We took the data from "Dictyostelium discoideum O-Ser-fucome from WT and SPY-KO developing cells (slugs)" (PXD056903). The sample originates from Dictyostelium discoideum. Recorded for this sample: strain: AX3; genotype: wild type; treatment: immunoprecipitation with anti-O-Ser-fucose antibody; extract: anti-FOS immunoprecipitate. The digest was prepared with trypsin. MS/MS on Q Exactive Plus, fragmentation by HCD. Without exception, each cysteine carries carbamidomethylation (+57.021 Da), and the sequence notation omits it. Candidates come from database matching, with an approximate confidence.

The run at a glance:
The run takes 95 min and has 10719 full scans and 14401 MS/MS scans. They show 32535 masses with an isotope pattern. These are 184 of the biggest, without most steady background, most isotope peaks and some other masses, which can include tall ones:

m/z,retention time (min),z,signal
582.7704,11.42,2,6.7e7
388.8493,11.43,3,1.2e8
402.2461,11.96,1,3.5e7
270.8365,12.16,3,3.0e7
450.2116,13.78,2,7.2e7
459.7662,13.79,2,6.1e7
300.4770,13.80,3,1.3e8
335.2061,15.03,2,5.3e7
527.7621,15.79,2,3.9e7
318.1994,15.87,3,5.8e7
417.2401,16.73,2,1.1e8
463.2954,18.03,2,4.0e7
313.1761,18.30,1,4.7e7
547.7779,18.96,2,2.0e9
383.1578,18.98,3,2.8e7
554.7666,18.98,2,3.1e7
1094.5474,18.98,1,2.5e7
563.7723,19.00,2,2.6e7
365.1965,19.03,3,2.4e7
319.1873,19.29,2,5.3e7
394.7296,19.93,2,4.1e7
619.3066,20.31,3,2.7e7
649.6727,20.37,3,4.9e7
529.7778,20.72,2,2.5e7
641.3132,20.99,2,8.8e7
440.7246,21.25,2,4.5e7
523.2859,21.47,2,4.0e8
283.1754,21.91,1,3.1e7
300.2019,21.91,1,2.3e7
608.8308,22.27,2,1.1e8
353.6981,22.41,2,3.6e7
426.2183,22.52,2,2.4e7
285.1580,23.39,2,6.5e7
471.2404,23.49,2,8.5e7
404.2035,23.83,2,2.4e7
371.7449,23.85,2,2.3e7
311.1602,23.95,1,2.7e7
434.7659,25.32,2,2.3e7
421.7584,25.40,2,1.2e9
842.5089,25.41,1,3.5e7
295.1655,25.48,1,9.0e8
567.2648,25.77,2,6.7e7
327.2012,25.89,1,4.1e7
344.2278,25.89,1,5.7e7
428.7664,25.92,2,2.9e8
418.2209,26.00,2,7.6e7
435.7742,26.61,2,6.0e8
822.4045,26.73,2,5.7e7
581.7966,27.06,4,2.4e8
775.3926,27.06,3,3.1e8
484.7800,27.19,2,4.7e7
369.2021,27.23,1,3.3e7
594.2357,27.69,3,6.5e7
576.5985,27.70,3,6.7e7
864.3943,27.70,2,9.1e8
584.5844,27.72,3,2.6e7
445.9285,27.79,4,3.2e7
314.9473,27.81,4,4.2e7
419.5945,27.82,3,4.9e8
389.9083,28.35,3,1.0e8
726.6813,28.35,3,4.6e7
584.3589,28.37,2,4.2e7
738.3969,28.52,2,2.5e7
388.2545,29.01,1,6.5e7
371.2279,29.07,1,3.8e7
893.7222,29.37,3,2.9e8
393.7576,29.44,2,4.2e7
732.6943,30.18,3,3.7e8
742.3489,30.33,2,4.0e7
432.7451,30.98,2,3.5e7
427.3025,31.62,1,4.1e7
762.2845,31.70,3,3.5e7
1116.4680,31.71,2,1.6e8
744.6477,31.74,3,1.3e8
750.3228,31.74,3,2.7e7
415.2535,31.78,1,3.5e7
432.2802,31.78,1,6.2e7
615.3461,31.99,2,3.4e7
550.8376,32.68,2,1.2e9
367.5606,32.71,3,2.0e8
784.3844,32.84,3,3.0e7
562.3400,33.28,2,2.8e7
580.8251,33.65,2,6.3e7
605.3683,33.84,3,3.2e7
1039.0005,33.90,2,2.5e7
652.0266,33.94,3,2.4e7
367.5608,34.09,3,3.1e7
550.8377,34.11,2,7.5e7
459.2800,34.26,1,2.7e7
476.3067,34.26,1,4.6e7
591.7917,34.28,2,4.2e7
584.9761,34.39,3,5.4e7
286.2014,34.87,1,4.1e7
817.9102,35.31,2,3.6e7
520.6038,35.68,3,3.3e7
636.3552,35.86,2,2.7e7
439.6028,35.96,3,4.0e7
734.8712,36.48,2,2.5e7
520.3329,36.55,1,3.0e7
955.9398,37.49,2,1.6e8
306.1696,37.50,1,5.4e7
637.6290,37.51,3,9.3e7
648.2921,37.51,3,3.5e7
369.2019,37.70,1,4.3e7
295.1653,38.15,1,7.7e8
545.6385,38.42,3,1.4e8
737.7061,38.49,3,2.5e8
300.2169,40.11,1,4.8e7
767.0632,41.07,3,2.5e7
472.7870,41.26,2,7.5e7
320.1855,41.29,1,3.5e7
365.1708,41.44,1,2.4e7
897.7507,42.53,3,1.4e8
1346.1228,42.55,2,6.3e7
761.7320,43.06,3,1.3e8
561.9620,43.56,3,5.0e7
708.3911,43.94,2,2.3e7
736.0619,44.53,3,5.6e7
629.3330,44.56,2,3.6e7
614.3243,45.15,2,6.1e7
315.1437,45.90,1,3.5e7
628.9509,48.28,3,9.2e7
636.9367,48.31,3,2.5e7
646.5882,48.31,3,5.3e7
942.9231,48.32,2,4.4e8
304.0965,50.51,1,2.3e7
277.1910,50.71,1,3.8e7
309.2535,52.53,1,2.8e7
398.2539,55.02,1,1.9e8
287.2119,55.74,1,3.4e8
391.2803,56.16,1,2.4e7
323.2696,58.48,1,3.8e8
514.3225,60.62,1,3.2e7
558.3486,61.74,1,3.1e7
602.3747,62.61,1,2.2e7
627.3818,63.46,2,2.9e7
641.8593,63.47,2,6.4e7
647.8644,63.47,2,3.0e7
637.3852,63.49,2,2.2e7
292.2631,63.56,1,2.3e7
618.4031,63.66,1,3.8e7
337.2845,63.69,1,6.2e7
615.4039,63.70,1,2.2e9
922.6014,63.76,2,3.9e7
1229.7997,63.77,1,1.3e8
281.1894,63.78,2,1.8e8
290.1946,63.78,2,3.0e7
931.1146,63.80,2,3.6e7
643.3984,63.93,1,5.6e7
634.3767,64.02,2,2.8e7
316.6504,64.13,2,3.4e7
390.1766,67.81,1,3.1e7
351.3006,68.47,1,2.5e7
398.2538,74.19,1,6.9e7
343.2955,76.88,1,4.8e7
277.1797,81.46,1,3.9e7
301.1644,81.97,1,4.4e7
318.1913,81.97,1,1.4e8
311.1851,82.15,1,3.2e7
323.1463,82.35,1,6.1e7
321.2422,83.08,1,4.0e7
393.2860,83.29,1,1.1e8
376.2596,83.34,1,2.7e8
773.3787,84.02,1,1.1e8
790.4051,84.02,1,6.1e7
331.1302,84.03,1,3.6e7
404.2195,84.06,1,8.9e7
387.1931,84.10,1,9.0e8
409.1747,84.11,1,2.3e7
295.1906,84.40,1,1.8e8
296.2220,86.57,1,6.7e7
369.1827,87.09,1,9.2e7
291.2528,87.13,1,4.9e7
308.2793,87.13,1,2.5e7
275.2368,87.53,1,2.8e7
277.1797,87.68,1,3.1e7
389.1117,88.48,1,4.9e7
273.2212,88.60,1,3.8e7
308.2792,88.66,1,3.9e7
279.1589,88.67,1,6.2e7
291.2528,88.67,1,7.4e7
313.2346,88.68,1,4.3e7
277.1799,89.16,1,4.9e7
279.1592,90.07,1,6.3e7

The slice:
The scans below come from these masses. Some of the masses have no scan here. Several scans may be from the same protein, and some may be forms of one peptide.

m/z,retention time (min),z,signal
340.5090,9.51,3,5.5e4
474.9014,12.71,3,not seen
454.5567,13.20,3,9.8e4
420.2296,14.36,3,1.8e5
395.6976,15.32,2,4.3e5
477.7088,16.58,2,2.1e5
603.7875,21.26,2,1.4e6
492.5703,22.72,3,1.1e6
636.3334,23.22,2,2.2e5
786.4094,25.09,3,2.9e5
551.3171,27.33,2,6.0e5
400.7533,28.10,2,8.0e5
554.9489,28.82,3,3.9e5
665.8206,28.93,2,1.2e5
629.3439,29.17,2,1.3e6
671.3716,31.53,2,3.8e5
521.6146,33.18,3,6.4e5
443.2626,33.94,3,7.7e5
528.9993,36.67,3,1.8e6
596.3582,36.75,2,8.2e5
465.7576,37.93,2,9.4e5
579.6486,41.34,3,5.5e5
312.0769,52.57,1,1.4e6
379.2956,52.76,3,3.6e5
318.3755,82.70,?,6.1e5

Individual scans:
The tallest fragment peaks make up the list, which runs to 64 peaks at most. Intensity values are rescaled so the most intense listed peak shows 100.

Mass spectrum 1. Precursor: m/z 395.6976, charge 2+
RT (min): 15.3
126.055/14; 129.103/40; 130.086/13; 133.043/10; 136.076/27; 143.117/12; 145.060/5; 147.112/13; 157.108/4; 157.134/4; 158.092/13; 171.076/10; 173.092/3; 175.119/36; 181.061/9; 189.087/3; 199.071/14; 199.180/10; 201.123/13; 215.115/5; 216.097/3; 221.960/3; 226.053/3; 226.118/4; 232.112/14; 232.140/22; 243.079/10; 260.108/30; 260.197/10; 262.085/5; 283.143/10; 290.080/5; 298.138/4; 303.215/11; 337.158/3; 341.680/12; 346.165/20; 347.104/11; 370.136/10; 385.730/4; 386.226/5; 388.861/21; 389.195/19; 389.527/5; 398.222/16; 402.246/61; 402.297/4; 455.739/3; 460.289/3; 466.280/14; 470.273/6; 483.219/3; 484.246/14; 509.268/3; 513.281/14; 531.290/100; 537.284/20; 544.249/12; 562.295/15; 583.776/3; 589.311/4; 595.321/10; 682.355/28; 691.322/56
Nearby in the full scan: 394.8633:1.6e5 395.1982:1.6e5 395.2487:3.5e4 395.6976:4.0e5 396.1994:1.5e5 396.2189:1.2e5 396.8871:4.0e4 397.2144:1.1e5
Fragment assignments:
175.12 → y_1
232.14 → y_2
402.25 → y_4
531.29 → y_5
691.32 → y_6
346.17 → y_6++
260.11 → b_2
157.11 → y_1-H2O
158.09 → y_1-NH3
215.12 → y_2-NH3
513.28 → y_5-H2O
337.16 → y_6-H2O++
232.11 → a_2
262.09 → int CE-CO
290.08 → int CE
347.10 → int CEG
133.04 → imm C(cam)
Best hit: VCEGIGR, probability 95%
Protein: Mitochondrial-processing peptidase subunit beta (mppB, Q4W6B5)

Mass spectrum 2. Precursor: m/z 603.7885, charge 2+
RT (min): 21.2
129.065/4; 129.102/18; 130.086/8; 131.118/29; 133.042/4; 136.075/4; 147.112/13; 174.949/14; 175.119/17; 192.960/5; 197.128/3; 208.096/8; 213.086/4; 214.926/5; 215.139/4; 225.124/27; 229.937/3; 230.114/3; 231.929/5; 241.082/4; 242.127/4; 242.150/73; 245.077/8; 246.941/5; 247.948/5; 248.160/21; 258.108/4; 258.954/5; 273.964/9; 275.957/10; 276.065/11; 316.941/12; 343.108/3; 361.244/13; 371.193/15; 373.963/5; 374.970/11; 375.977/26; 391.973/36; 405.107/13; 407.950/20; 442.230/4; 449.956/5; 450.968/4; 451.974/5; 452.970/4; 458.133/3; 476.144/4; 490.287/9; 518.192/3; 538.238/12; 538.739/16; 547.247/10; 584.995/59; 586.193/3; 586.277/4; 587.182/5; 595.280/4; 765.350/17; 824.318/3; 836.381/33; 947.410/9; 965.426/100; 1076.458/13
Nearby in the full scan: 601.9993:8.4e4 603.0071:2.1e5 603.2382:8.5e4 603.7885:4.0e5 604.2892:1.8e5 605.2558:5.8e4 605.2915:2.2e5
Fragment assignments:
147.11 → y_1
248.16 → y_2
361.24 → y_3
490.29 → y_4
765.35 → y_6
836.38 → y_7
965.43 → y_8
547.25 → y_9++
242.15 → b_2
371.19 → b_3
442.23 → b_4
129.10 → y_1-H2O
130.09 → y_1-NH3
947.41 → y_8-H2O
1076.46 → y_9-NH3
538.24 → y_9-H2O++
225.12 → b_2-NH3
595.28 → precursor-NH3++
197.13 → int LT-H2O
215.14 → int LT
230.11 → int QE-CO
245.08 → int DE
258.11 → int QE
276.07 → int CD
405.11 → int CDE
476.14 → int EACD
518.19 → int CDEL
133.04 → imm C(cam)
Best hit: IQEACDELTK, probability 99%
Protein: ADP-ribosylation factor 1 (arfA, O00909)

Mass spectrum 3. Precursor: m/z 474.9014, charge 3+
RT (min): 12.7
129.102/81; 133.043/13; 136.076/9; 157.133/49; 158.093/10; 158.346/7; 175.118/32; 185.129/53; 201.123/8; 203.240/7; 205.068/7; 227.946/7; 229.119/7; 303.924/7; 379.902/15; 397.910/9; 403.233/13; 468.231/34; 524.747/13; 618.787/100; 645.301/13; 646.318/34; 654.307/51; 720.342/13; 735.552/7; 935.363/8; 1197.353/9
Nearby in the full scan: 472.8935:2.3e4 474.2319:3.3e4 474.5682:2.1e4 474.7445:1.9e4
Fragment assignments:
175.12 → y_1
403.23 → y_3
646.32 → y_5
524.75 → y_8++
618.79 → y_10++
654.31 → y_11++
185.13 → b_2
158.09 → y_1-NH3
645.30 → y_11-H2O++
157.13 → a_2
468.23 → precursor-H2O+++
201.12 → int EV-CO
229.12 → int EV
133.04 → imm C(cam)
Best hit: IATSCNKNEVER via the M+2 peak, probability 99%
Protein: Mitochondrial-processing peptidase subunit beta (mppB, Q4W6B5)

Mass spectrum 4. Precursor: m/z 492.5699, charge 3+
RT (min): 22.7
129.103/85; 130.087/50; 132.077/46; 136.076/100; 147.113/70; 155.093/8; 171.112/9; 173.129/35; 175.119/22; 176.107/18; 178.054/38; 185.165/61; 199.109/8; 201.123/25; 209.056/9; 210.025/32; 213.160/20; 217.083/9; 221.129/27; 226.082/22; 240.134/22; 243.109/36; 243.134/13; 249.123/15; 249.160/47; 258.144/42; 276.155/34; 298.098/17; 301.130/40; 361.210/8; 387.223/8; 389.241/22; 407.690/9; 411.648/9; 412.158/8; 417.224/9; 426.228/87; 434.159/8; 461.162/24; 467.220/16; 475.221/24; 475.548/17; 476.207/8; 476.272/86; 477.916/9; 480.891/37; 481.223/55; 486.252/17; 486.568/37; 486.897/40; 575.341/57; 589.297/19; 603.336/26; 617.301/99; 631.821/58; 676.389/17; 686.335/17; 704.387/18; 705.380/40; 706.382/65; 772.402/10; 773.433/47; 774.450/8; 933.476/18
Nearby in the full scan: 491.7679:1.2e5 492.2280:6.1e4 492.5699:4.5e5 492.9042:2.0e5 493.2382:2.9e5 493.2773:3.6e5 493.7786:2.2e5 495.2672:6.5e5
Fragment assignments:
147.11 → y_1
276.16 → y_2
389.24 → y_3
476.27 → y_4
575.34 → y_5
676.39 → y_6
387.22 → y_7++
933.48 → y_8
617.30 → y_10++
243.11 → b_2
129.10 → y_1-H2O
130.09 → y_1-NH3
258.14 → y_2-H2O
226.08 → b_2-NH3
486.57 → precursor-H2O+++
486.90 → precursor-NH3+++
461.16 → int YHC
136.08 → imm Y
Best hit: NQYHCPTVSLEK, probability 99%
Protein: Large ribosomal subunit protein uL15 (rpl27a, P48160)

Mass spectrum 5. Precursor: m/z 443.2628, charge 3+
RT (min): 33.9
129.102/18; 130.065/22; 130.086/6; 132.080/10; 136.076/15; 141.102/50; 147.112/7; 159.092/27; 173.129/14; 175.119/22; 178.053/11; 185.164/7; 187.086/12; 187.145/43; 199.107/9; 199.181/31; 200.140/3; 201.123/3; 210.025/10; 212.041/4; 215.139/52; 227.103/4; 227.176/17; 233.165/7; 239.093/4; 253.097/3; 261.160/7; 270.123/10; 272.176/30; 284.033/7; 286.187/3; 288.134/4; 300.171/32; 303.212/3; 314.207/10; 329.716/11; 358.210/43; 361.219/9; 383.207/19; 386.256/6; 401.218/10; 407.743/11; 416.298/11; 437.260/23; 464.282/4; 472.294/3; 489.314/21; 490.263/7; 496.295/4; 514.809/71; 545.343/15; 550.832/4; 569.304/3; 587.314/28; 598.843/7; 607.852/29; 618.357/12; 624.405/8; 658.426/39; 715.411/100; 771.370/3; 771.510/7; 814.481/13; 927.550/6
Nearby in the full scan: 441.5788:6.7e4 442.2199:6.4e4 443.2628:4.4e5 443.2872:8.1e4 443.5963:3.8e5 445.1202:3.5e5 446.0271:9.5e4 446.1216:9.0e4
Fragment assignments:
147.11 → y_1
303.21 → y_2
489.31 → y_4
618.36 → y_5
715.41 → y_6
358.21 → y_6++
814.48 → y_7
407.74 → y_7++
927.55 → y_8
464.28 → y_8++
514.81 → y_9++
607.85 → y_10++
300.17 → b_2
401.22 → b_3
129.10 → y_1-H2O
130.09 → y_1-NH3
286.19 → y_2-NH3
472.29 → y_4-NH3
598.84 → y_10-H2O++
383.21 → b_3-H2O
496.30 → b_4-H2O
272.18 → a_2
437.26 → precursor-H2O+++
187.15 → int TL-CO
199.11 → int PE-CO
215.14 → int TL
227.10 → int PE
270.12 → int WT-H2O
288.13 → int WT
314.21 → int TLV
569.30 → int PESVR
159.09 → imm W
Best hit: IWTLVPESVRK, probability 99%
Protein: Large ribosomal subunit protein uL15 (rpl27a, P48160)

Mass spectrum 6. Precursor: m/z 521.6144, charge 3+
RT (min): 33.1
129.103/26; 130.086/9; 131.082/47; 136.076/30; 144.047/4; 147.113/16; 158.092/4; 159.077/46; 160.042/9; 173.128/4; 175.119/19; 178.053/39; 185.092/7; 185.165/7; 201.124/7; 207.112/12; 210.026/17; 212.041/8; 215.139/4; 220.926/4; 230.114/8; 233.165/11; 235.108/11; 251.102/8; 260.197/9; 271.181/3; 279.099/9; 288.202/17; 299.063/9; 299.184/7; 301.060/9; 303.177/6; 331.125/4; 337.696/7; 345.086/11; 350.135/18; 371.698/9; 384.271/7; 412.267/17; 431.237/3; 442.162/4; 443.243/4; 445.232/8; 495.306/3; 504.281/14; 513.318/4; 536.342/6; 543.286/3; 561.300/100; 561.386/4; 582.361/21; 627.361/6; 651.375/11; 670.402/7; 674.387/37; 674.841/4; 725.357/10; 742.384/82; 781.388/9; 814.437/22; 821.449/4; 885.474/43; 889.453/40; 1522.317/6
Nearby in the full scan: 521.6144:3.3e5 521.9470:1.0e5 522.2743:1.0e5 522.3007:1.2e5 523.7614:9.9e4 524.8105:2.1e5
Fragment assignments:
175.12 → y_1
288.20 → y_2
504.28 → y_4
561.30 → y_5
674.39 → y_6
337.70 → y_6++
821.45 → y_7
299.18 → b_3
412.27 → b_4
513.32 → b_5
627.36 → b_6
742.38 → b_7
371.70 → b_7++
889.45 → b_8
445.23 → b_8++
158.09 → y_1-NH3
271.18 → y_2-NH3
543.29 → y_5-H2O
495.31 → b_5-H2O
725.36 → b_7-NH3
384.27 → a_4
215.14 → int IT
331.13 → int TND
Best hit: RAAITNDFIGSELR, probability 99%
Protein: Mitochondrial-processing peptidase subunit beta (mppB, Q4W6B5)

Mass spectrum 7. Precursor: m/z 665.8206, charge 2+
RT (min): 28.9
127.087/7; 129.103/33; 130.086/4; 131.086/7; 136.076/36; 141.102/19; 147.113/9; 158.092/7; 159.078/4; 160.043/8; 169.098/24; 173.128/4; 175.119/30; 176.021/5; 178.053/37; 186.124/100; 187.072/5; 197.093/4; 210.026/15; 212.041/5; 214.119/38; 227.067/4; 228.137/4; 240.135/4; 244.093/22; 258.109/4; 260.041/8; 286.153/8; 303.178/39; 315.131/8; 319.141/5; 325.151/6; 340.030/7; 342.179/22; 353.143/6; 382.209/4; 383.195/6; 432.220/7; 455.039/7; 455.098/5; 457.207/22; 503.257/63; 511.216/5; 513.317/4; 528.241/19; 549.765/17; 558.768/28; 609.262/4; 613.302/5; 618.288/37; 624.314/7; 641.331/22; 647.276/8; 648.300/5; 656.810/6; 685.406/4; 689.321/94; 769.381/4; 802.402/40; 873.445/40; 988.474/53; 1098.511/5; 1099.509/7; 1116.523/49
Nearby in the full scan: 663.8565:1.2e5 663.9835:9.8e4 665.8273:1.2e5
Fragment assignments: none made
Best hit: no reliable match

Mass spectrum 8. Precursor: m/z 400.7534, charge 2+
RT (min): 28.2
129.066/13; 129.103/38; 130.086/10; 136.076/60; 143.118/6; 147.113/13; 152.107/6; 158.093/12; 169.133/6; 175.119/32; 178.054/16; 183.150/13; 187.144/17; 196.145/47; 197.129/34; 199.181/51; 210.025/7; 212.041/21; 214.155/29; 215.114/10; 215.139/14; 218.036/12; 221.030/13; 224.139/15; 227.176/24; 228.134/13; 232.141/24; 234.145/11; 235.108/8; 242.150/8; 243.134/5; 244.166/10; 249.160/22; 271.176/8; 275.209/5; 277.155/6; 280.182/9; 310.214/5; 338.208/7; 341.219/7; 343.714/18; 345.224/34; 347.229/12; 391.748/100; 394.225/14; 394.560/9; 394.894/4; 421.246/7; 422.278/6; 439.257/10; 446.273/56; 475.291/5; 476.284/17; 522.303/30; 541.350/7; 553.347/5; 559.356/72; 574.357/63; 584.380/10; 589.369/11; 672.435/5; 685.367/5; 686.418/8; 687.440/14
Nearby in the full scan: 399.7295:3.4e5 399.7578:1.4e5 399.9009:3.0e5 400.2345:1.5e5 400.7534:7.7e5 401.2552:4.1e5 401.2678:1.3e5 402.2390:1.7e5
Fragment assignments:
175.12 → y_1
232.14 → y_2
345.22 → y_3
446.27 → y_4
559.36 → y_5
280.18 → y_5++
672.44 → y_6
242.15 → b_2
158.09 → y_1-NH3
215.11 → y_2-NH3
541.35 → y_5-H2O
271.18 → y_5-H2O++
224.14 → b_2-H2O
338.21 → b_3-NH3
439.26 → b_4-NH3
214.16 → a_2
391.75 → precursor-H2O++
Best hit: QILTLGR, probability 99%
Protein: Mitochondrial-processing peptidase subunit beta (mppB, Q4W6B5)

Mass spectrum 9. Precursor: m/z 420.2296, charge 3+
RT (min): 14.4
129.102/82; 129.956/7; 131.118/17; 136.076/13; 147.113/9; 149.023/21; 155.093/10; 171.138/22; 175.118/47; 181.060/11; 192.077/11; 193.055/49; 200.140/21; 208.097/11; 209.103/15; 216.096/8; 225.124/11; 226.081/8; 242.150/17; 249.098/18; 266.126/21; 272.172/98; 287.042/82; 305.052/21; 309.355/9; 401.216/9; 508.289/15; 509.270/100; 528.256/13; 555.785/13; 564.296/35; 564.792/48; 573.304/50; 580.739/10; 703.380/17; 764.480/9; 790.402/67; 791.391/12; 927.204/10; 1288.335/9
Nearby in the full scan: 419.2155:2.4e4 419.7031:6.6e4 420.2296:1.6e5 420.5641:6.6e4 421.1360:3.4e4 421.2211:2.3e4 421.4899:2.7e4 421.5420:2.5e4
Fragment assignments:
175.12 → y_1
272.17 → y_2
401.22 → y_3
703.38 → y_6
790.40 → y_7
509.27 → y_9++
573.30 → y_10++
242.15 → b_2
564.30 → y_10-H2O++
564.79 → y_10-NH3++
225.12 → b_2-NH3
Best hit: IQNISSSKEPR, probability 99%
Protein: Protein hook homolog (hook, Q54IK9)

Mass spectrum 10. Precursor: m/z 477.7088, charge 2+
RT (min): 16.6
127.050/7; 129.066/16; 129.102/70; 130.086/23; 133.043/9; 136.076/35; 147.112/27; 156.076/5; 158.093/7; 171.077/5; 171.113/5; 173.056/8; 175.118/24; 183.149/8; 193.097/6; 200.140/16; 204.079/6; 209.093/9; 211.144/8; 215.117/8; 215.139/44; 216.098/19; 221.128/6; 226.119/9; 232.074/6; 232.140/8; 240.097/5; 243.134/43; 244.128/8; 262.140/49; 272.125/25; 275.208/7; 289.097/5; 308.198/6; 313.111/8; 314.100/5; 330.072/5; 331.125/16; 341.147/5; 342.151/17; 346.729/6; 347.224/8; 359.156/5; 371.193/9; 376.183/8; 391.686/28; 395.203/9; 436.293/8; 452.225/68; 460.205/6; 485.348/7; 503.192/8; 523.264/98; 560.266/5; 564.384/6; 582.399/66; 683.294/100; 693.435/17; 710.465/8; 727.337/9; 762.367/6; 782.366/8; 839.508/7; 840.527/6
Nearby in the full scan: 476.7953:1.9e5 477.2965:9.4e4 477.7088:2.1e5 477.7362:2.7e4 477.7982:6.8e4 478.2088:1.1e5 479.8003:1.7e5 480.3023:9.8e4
Fragment assignments:
175.12 → y_1
232.14 → y_2
395.20 → y_3
452.23 → y_4
523.26 → y_5
683.29 → y_6
342.15 → y_6++
782.37 → y_7
391.69 → y_7++
173.06 → b_2
272.13 → b_3
503.19 → b_5
158.09 → y_1-NH3
215.12 → y_2-NH3
244.13 → a_3
129.07 → int AG
204.08 → int CA-CO
232.07 → int CA
289.10 → int CAG
133.04 → imm C(cam)
136.08 → imm Y
Best hit: GDVCAGYGR, probability 99%
Protein: Large ribosomal subunit protein uL15 (rpl27a, P48160)

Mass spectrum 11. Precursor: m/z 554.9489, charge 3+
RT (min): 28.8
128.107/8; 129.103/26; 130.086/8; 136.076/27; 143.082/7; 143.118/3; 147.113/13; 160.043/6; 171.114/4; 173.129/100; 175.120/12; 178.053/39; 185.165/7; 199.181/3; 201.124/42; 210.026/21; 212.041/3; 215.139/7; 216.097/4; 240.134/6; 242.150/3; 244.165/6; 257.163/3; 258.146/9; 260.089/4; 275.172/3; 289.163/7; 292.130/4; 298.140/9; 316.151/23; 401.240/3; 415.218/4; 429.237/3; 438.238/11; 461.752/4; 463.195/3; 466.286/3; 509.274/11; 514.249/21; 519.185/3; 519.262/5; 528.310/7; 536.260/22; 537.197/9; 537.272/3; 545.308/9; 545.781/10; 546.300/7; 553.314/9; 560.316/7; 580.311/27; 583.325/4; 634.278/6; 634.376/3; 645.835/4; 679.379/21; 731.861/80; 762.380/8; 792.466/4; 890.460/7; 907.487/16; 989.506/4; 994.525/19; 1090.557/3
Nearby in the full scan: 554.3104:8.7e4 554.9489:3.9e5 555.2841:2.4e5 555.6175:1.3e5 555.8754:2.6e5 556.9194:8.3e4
Fragment assignments:
175.12 → y_1
289.16 → y_2
519.26 → y_4
634.28 → y_5
762.38 → y_6
438.24 → y_7++
989.51 → y_8
1090.56 → y_9
545.78 → y_9++
645.84 → y_11++
731.86 → y_13++
201.12 → b_2
258.15 → b_3
537.27 → y_9-NH3++
240.13 → b_3-H2O
173.13 → a_2
260.09 → int GDS
Best hit: SIGDSLTNLKDTENR, probability 99%
Protein: Actin binding protein (DDB_G0281499, Q54TU2)
Apparently also in the isolation window: ISDLVAAYQK [z=2] - y_1 147.11, y_2 275.17, b_3 316.15, b_4 429.24, y_4 509.27, y_5 580.31, y_6 679.38, y_7 792.47, y_8 907.49, y_9 994.53

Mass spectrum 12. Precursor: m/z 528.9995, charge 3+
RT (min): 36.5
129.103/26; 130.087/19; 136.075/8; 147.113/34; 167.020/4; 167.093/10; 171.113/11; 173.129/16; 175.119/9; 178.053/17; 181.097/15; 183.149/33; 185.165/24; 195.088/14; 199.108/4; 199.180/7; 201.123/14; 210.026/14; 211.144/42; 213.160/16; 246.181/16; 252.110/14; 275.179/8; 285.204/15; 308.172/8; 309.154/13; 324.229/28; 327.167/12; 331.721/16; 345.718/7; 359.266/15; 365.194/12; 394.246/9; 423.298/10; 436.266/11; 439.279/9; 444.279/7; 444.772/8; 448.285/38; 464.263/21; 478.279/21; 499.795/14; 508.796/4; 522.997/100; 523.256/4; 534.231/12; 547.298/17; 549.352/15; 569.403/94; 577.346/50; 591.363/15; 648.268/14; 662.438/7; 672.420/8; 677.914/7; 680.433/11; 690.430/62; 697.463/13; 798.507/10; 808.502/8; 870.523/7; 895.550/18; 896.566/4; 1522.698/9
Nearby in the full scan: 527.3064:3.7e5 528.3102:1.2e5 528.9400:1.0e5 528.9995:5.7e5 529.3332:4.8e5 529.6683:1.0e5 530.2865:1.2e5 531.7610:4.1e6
Fragment assignments:
147.11 → y_1
246.18 → y_2
359.27 → y_3
569.40 → y_5
285.20 → y_5++
697.46 → y_6
798.51 → y_7
448.29 → y_8++
213.16 → b_2
464.26 → b_5
577.35 → b_6
690.43 → b_7
345.72 → b_7++
394.25 → b_8++
444.77 → b_9++
508.80 → b_10++
129.10 → y_1-H2O
130.09 → y_1-NH3
680.43 → y_6-NH3
439.28 → y_8-H2O++
677.91 → y_13-H2O++
672.42 → b_7-H2O
870.52 → b_9-H2O
499.80 → b_10-H2O++
185.17 → a_2
436.27 → a_5
549.35 → a_6
662.44 → a_7
523.00 → precursor-H2O+++
167.09 → int GH-CO
171.11 → int LG
181.10 → int PT-H2O
183.15 → int LP-CO
195.09 → int GH
199.11 → int PT
211.14 → int LP
252.11 → int GHG
308.17 → int LGH
309.15 → int PTQ-H2O
324.23 → int ILP
327.17 → int PTQ
365.19 → int LGHG
423.30 → int PIIV
Best hit: VLGHGILPTQPIIVK, probability 99%
Protein: Large ribosomal subunit protein uL15 (rpl27a, P48160)

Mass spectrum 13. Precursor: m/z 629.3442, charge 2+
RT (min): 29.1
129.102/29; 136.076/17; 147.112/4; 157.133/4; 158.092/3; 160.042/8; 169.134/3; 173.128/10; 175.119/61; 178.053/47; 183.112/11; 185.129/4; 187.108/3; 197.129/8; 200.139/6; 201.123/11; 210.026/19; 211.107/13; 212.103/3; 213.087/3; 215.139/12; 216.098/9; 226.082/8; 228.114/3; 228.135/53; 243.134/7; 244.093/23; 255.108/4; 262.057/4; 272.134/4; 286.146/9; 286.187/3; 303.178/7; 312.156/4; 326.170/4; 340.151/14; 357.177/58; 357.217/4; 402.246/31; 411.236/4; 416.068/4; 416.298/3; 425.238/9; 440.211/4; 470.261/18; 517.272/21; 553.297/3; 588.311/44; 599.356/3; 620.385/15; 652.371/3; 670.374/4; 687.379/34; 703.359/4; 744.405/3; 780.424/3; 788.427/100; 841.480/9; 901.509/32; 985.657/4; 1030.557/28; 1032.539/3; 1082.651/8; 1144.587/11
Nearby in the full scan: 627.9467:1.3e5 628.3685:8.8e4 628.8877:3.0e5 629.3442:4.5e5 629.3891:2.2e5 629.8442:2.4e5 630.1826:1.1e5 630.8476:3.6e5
Fragment assignments:
175.12 → y_1
303.18 → y_2
402.25 → y_3
517.27 → y_4
588.31 → y_5
687.38 → y_6
788.43 → y_7
901.51 → y_8
1030.56 → y_9
1144.59 → y_10
228.14 → b_2
357.18 → b_3
470.26 → b_4
670.37 → b_6
158.09 → y_1-NH3
211.11 → b_2-NH3
340.15 → b_3-NH3
553.30 → b_5-H2O
652.37 → b_6-H2O
200.14 → a_2
173.13 → int TV-CO
183.11 → int TV-H2O
197.13 → int IT-H2O
201.12 → int TV
215.14 → int IT
216.10 → int NE-CO
226.08 → int NE-H2O
243.13 → int EI
244.09 → int NE
Best hit: INEITVADVQR, probability 99%
Protein: Mitochondrial-processing peptidase subunit beta (mppB, Q4W6B5)

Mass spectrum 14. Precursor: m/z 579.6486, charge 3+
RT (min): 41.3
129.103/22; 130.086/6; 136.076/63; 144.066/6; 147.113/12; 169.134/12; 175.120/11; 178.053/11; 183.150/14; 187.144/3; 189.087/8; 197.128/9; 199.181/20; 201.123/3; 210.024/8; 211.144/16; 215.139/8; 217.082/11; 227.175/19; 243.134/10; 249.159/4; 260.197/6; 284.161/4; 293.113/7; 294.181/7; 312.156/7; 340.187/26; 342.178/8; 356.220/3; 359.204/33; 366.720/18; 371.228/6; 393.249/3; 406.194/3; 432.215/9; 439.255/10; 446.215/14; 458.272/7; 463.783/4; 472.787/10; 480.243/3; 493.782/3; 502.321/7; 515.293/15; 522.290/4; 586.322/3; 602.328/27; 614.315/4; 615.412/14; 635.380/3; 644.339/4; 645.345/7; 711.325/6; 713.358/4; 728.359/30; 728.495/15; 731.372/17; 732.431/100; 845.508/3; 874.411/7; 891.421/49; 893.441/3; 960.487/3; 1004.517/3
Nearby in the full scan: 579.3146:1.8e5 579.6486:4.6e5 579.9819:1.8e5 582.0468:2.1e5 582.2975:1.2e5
Fragment assignments: none made
Best hit: none found

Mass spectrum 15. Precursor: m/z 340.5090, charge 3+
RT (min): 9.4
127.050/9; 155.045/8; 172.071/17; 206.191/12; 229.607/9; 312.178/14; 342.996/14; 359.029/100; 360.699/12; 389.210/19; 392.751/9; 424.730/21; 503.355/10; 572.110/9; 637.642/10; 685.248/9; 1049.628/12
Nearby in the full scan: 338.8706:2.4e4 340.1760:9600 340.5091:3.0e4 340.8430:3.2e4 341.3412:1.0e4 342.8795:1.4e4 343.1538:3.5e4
Fragment assignments:
312.18 → y_2
360.70 → y_6++
389.21 → y_7++
424.73 → y_8++
172.07 → b_2
155.05 → b_2-NH3
Best hit: GNAGGLTHHR, probability 90%
Protein: Large ribosomal subunit protein uL15 (rpl27a, P48160)

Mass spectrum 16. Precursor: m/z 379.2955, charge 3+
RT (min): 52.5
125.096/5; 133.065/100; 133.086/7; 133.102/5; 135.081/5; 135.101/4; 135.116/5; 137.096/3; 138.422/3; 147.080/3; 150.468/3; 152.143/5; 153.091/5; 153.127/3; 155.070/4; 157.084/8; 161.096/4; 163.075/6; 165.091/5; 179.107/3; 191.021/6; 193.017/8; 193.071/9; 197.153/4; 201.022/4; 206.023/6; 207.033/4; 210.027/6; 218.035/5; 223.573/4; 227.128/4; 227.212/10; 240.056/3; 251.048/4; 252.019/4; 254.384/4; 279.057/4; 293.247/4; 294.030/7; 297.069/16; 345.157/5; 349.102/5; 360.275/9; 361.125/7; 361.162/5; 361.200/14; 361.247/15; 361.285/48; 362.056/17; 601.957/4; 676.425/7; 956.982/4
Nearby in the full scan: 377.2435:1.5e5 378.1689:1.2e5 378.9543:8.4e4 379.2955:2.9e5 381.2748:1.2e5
Fragment assignments: none made
Best hit: no reliable match

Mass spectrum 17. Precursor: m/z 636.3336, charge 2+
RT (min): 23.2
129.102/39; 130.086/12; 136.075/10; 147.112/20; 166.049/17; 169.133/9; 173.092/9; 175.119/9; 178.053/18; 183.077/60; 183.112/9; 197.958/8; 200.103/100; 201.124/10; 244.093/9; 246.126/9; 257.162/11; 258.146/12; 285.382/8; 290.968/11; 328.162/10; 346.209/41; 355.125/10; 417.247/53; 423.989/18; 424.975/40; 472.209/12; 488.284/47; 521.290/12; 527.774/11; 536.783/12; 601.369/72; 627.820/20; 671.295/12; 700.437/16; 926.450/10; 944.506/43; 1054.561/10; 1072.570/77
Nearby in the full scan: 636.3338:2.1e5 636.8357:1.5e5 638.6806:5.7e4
Fragment assignments:
147.11 → y_1
346.21 → y_3
417.25 → y_4
488.28 → y_5
601.37 → y_6
700.44 → y_7
944.51 → y_9
1072.57 → y_10
536.78 → y_10++
200.10 → b_2
328.16 → b_3
671.30 → b_6
129.10 → y_1-H2O
130.09 → y_1-NH3
257.16 → y_2-H2O
258.15 → y_2-NH3
1054.56 → y_10-H2O
183.08 → b_2-NH3
627.82 → precursor-NH3++
244.09 → int QD
Best hit: AQQDEVLAAAQK, probability 99%
Protein: Actin binding protein (DDB_G0281499, Q54TU2)

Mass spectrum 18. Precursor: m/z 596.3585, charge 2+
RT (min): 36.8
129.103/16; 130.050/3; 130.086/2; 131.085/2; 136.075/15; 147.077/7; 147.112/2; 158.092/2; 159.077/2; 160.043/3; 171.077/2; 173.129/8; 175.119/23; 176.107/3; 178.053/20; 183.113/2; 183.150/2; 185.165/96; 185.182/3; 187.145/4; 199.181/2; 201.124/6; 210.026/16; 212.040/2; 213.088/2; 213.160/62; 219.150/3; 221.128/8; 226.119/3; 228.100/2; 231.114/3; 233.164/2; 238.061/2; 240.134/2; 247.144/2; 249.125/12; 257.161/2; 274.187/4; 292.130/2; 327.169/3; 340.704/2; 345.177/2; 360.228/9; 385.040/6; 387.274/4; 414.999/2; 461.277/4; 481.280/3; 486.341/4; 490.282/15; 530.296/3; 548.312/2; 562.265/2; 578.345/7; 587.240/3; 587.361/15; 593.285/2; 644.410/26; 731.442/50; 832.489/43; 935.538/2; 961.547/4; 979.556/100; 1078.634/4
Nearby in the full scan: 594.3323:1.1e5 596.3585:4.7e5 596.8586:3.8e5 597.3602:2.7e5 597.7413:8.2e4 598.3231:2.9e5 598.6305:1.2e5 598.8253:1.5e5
Fragment assignments:
175.12 → y_1
274.19 → y_2
387.27 → y_3
486.34 → y_4
644.41 → y_6
731.44 → y_7
832.49 → y_8
979.56 → y_9
490.28 → y_9++
1078.63 → y_10
213.16 → b_2
360.23 → b_3
461.28 → b_4
548.31 → b_5
158.09 → y_1-NH3
257.16 → y_2-NH3
961.55 → y_9-H2O
481.28 → y_9-H2O++
530.30 → b_5-H2O
185.17 → a_2
159.08 → int GT
173.13 → int TV-CO
183.11 → int TV-H2O
201.12 → int TV
219.15 → int VF-CO
221.13 → int FT-CO
231.11 → int FT-H2O
247.14 → int VF
249.13 → int FT
345.18 → int SGTV
Best hit: IVFTSGTVLVR, probability 99%
Protein: Mitochondrial import inner membrane translocase subunit tim16 (timm16, Q54SV6)

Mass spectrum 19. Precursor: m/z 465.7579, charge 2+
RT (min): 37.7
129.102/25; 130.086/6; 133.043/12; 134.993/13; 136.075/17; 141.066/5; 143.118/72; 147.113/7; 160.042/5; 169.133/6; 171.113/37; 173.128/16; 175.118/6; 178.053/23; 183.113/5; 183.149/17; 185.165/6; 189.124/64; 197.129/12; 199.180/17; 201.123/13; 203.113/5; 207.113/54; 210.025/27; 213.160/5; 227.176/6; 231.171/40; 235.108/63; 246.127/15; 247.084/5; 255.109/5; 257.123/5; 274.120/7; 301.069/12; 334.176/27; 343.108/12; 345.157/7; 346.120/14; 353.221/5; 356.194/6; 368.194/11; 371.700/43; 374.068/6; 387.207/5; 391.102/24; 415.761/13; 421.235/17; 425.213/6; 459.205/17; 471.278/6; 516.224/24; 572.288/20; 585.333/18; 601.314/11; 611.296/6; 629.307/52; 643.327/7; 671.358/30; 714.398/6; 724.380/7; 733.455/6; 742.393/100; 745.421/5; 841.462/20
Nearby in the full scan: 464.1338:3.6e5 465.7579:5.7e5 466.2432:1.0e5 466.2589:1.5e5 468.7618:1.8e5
Fragment assignments:
189.12 → y_2
171.11 → b_2
356.19 → b_5
516.22 → b_6
629.31 → b_7
742.39 → b_8
841.46 → b_9
611.30 → b_7-H2O
724.38 → b_8-H2O
143.12 → a_2
601.31 → a_7
714.40 → a_8
345.16 → int ACI
346.12 → int GGAC
387.21 → int CIL
133.04 → imm C(cam)
Best hit: AVGGACILVA, probability 99%
Protein: Large ribosomal subunit protein uL15 (rpl27a, P48160)

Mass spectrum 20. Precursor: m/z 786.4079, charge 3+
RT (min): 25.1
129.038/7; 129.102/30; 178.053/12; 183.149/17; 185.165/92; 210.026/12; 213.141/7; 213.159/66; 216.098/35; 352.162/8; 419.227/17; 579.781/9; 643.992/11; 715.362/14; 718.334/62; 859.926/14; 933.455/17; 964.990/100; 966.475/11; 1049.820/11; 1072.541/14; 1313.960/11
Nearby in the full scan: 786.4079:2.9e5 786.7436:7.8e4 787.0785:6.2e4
Fragment assignments:
419.23 → y_4
718.33 → y_7
933.46 → y_9
859.93 → y_17++
964.99 → y_19++
1072.54 → y_21++
213.16 → b_2
129.10 → y_1-H2O
715.36 → y_14-NH3++
185.17 → a_2
216.10 → int SQ
Best hit: LVSQPISNAANNTISKPSDNASK via the M+1 peak, probability 90%
Protein: Actin binding protein (DDB_G0281499, Q54TU2)

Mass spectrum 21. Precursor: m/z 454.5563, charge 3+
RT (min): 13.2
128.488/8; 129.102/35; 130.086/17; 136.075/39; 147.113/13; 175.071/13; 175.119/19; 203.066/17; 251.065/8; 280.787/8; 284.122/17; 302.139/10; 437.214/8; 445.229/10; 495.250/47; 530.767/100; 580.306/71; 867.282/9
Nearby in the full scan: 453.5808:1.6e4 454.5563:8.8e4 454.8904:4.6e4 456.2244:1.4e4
Fragment assignments:
175.12 → y_1
495.25 → y_8++
530.77 → y_9++
580.31 → y_10++
203.07 → b_2
302.14 → b_3
284.12 → b_3-H2O
175.07 → a_2
136.08 → imm Y
Best hit: DSVAYTEHAGRR, probability 90%
Protein: Histone H4 (H4a, Q76NW2)

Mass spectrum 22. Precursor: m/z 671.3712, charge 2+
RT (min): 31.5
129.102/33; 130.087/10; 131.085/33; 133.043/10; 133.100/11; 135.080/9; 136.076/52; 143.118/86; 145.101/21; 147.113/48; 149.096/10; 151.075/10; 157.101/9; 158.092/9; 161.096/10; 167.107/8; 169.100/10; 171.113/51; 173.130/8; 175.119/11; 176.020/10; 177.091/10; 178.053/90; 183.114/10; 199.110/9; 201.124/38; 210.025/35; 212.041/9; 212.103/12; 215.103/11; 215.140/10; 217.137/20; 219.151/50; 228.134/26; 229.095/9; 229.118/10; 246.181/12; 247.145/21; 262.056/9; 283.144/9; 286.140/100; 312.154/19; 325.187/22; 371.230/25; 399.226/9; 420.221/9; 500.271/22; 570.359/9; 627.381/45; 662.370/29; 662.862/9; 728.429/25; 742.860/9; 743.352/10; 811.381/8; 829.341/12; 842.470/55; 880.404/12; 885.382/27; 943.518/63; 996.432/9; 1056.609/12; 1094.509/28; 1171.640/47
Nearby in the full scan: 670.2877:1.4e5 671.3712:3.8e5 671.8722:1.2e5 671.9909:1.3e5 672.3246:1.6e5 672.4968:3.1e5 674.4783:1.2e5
Fragment assignments:
147.11 → y_1
246.18 → y_2
570.36 → y_5
627.38 → y_6
728.43 → y_7
842.47 → y_8
943.52 → y_9
1056.61 → y_10
1171.64 → y_11
171.11 → b_2
286.14 → b_3
399.23 → b_4
500.27 → b_5
129.10 → y_1-H2O
130.09 → y_1-NH3
143.12 → a_2
371.23 → a_4
662.37 → precursor-H2O++
662.86 → precursor-NH3++
201.12 → int DL-CO
212.10 → int PN
215.10 → int VD
215.14 → int LT
228.13 → int NL
229.12 → int DL
325.19 → int PNL
Best hit: AVDLTNTGPNLVK, probability 99%
Protein: Actin binding protein (DDB_G0281499, Q54TU2)

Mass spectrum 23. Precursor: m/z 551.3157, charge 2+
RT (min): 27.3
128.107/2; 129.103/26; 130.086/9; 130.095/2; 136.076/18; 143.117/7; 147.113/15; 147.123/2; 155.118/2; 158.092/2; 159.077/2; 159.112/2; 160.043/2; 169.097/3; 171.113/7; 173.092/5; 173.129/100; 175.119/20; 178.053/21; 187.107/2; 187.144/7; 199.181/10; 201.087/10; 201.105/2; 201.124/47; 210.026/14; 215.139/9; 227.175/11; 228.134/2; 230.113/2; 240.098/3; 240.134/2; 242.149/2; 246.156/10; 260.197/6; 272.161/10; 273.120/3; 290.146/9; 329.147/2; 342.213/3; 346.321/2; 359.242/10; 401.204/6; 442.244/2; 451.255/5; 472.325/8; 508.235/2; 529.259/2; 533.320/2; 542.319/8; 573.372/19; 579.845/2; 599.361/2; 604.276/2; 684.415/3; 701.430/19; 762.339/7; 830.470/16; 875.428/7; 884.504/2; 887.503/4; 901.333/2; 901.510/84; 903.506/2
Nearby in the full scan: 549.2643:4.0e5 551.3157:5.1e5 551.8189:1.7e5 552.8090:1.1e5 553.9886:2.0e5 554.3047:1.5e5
Fragment assignments:
175.12 → y_1
246.16 → y_2
359.24 → y_3
472.33 → y_4
573.37 → y_5
701.43 → y_6
830.47 → y_7
901.51 → y_8
451.26 → y_8++
201.12 → b_2
272.16 → b_3
401.20 → b_4
529.26 → b_5
158.09 → y_1-NH3
342.21 → y_3-NH3
173.13 → a_2
143.12 → int VA-CO
171.11 → int VA
173.09 → int AE-CO
187.14 → int TL-CO
199.18 → int LL-CO
201.09 → int AE
215.14 → int TL
227.18 → int LL
230.11 → int QT
329.15 → int AEQ
Best hit: TVAEQTLLAR, probability 99%
Protein: Actin binding protein (DDB_G0281499, Q54TU2)

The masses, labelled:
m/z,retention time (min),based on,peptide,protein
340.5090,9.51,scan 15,GNAGGLTHHR,rpl27a
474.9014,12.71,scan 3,IATSCNKNEVER via the M+2 peak,mppB
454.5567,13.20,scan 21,DSVAYTEHAGRR,H4a
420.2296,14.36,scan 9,IQNISSSKEPR,hook
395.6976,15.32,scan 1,VCEGIGR,mppB
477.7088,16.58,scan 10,GDVCAGYGR,rpl27a
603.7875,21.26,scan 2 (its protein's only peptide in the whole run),IQEACDELTK,arfA (rests on one peptide)
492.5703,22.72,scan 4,NQYHCPTVSLEK,rpl27a
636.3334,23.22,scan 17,AQQDEVLAAAQK,Actin binding protein (Q54TU2)
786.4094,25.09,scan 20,LVSQPISNAANNTISKPSDNASK via the M+1 peak,Actin binding protein (Q54TU2)
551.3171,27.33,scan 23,TVAEQTLLAR,Actin binding protein (Q54TU2)
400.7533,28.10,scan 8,QILTLGR,mppB
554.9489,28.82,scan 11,SIGDSLTNLKDTENR,Actin binding protein (Q54TU2)
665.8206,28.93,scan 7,unlabelled,-
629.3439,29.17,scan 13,INEITVADVQR,mppB
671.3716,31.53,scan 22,AVDLTNTGPNLVK,Actin binding protein (Q54TU2)
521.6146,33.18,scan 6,RAAITNDFIGSELR,mppB
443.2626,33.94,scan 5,IWTLVPESVRK,rpl27a
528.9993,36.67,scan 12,VLGHGILPTQPIIVK,rpl27a
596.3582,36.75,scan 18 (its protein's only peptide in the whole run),IVFTSGTVLVR,timm16 (rests on one peptide)
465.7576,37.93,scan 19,AVGGACILVA,rpl27a
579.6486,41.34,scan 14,unlabelled,-
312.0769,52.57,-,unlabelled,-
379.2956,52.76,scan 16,unlabelled,-
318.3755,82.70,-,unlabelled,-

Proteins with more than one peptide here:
- Scans 1, 3, 6, 8 and 13: 5 peptides of Mitochondrial-processing peptidase subunit beta (mppB, Q4W6B5). These scans cover residues 252-265, 368-379, 398-411 and 422-432 of its 469 residues.
- Scans 4, 5, 10, 12, 15 and 19: 6 peptides of Large ribosomal subunit protein uL15 (rpl27a, P48160). These scans cover residues 13-21, 33-42, 66-88, 111-125 and 139-148 of its 148 residues.
- Scans 11, 17, 20, 22 and 23: 5 peptides of Actin binding protein (DDB_G0281499, Q54TU2). These scans cover residues 699-711, 1306-1328, 1384-1398, 1516-1525 and 1633-1644 of its 1784 residues.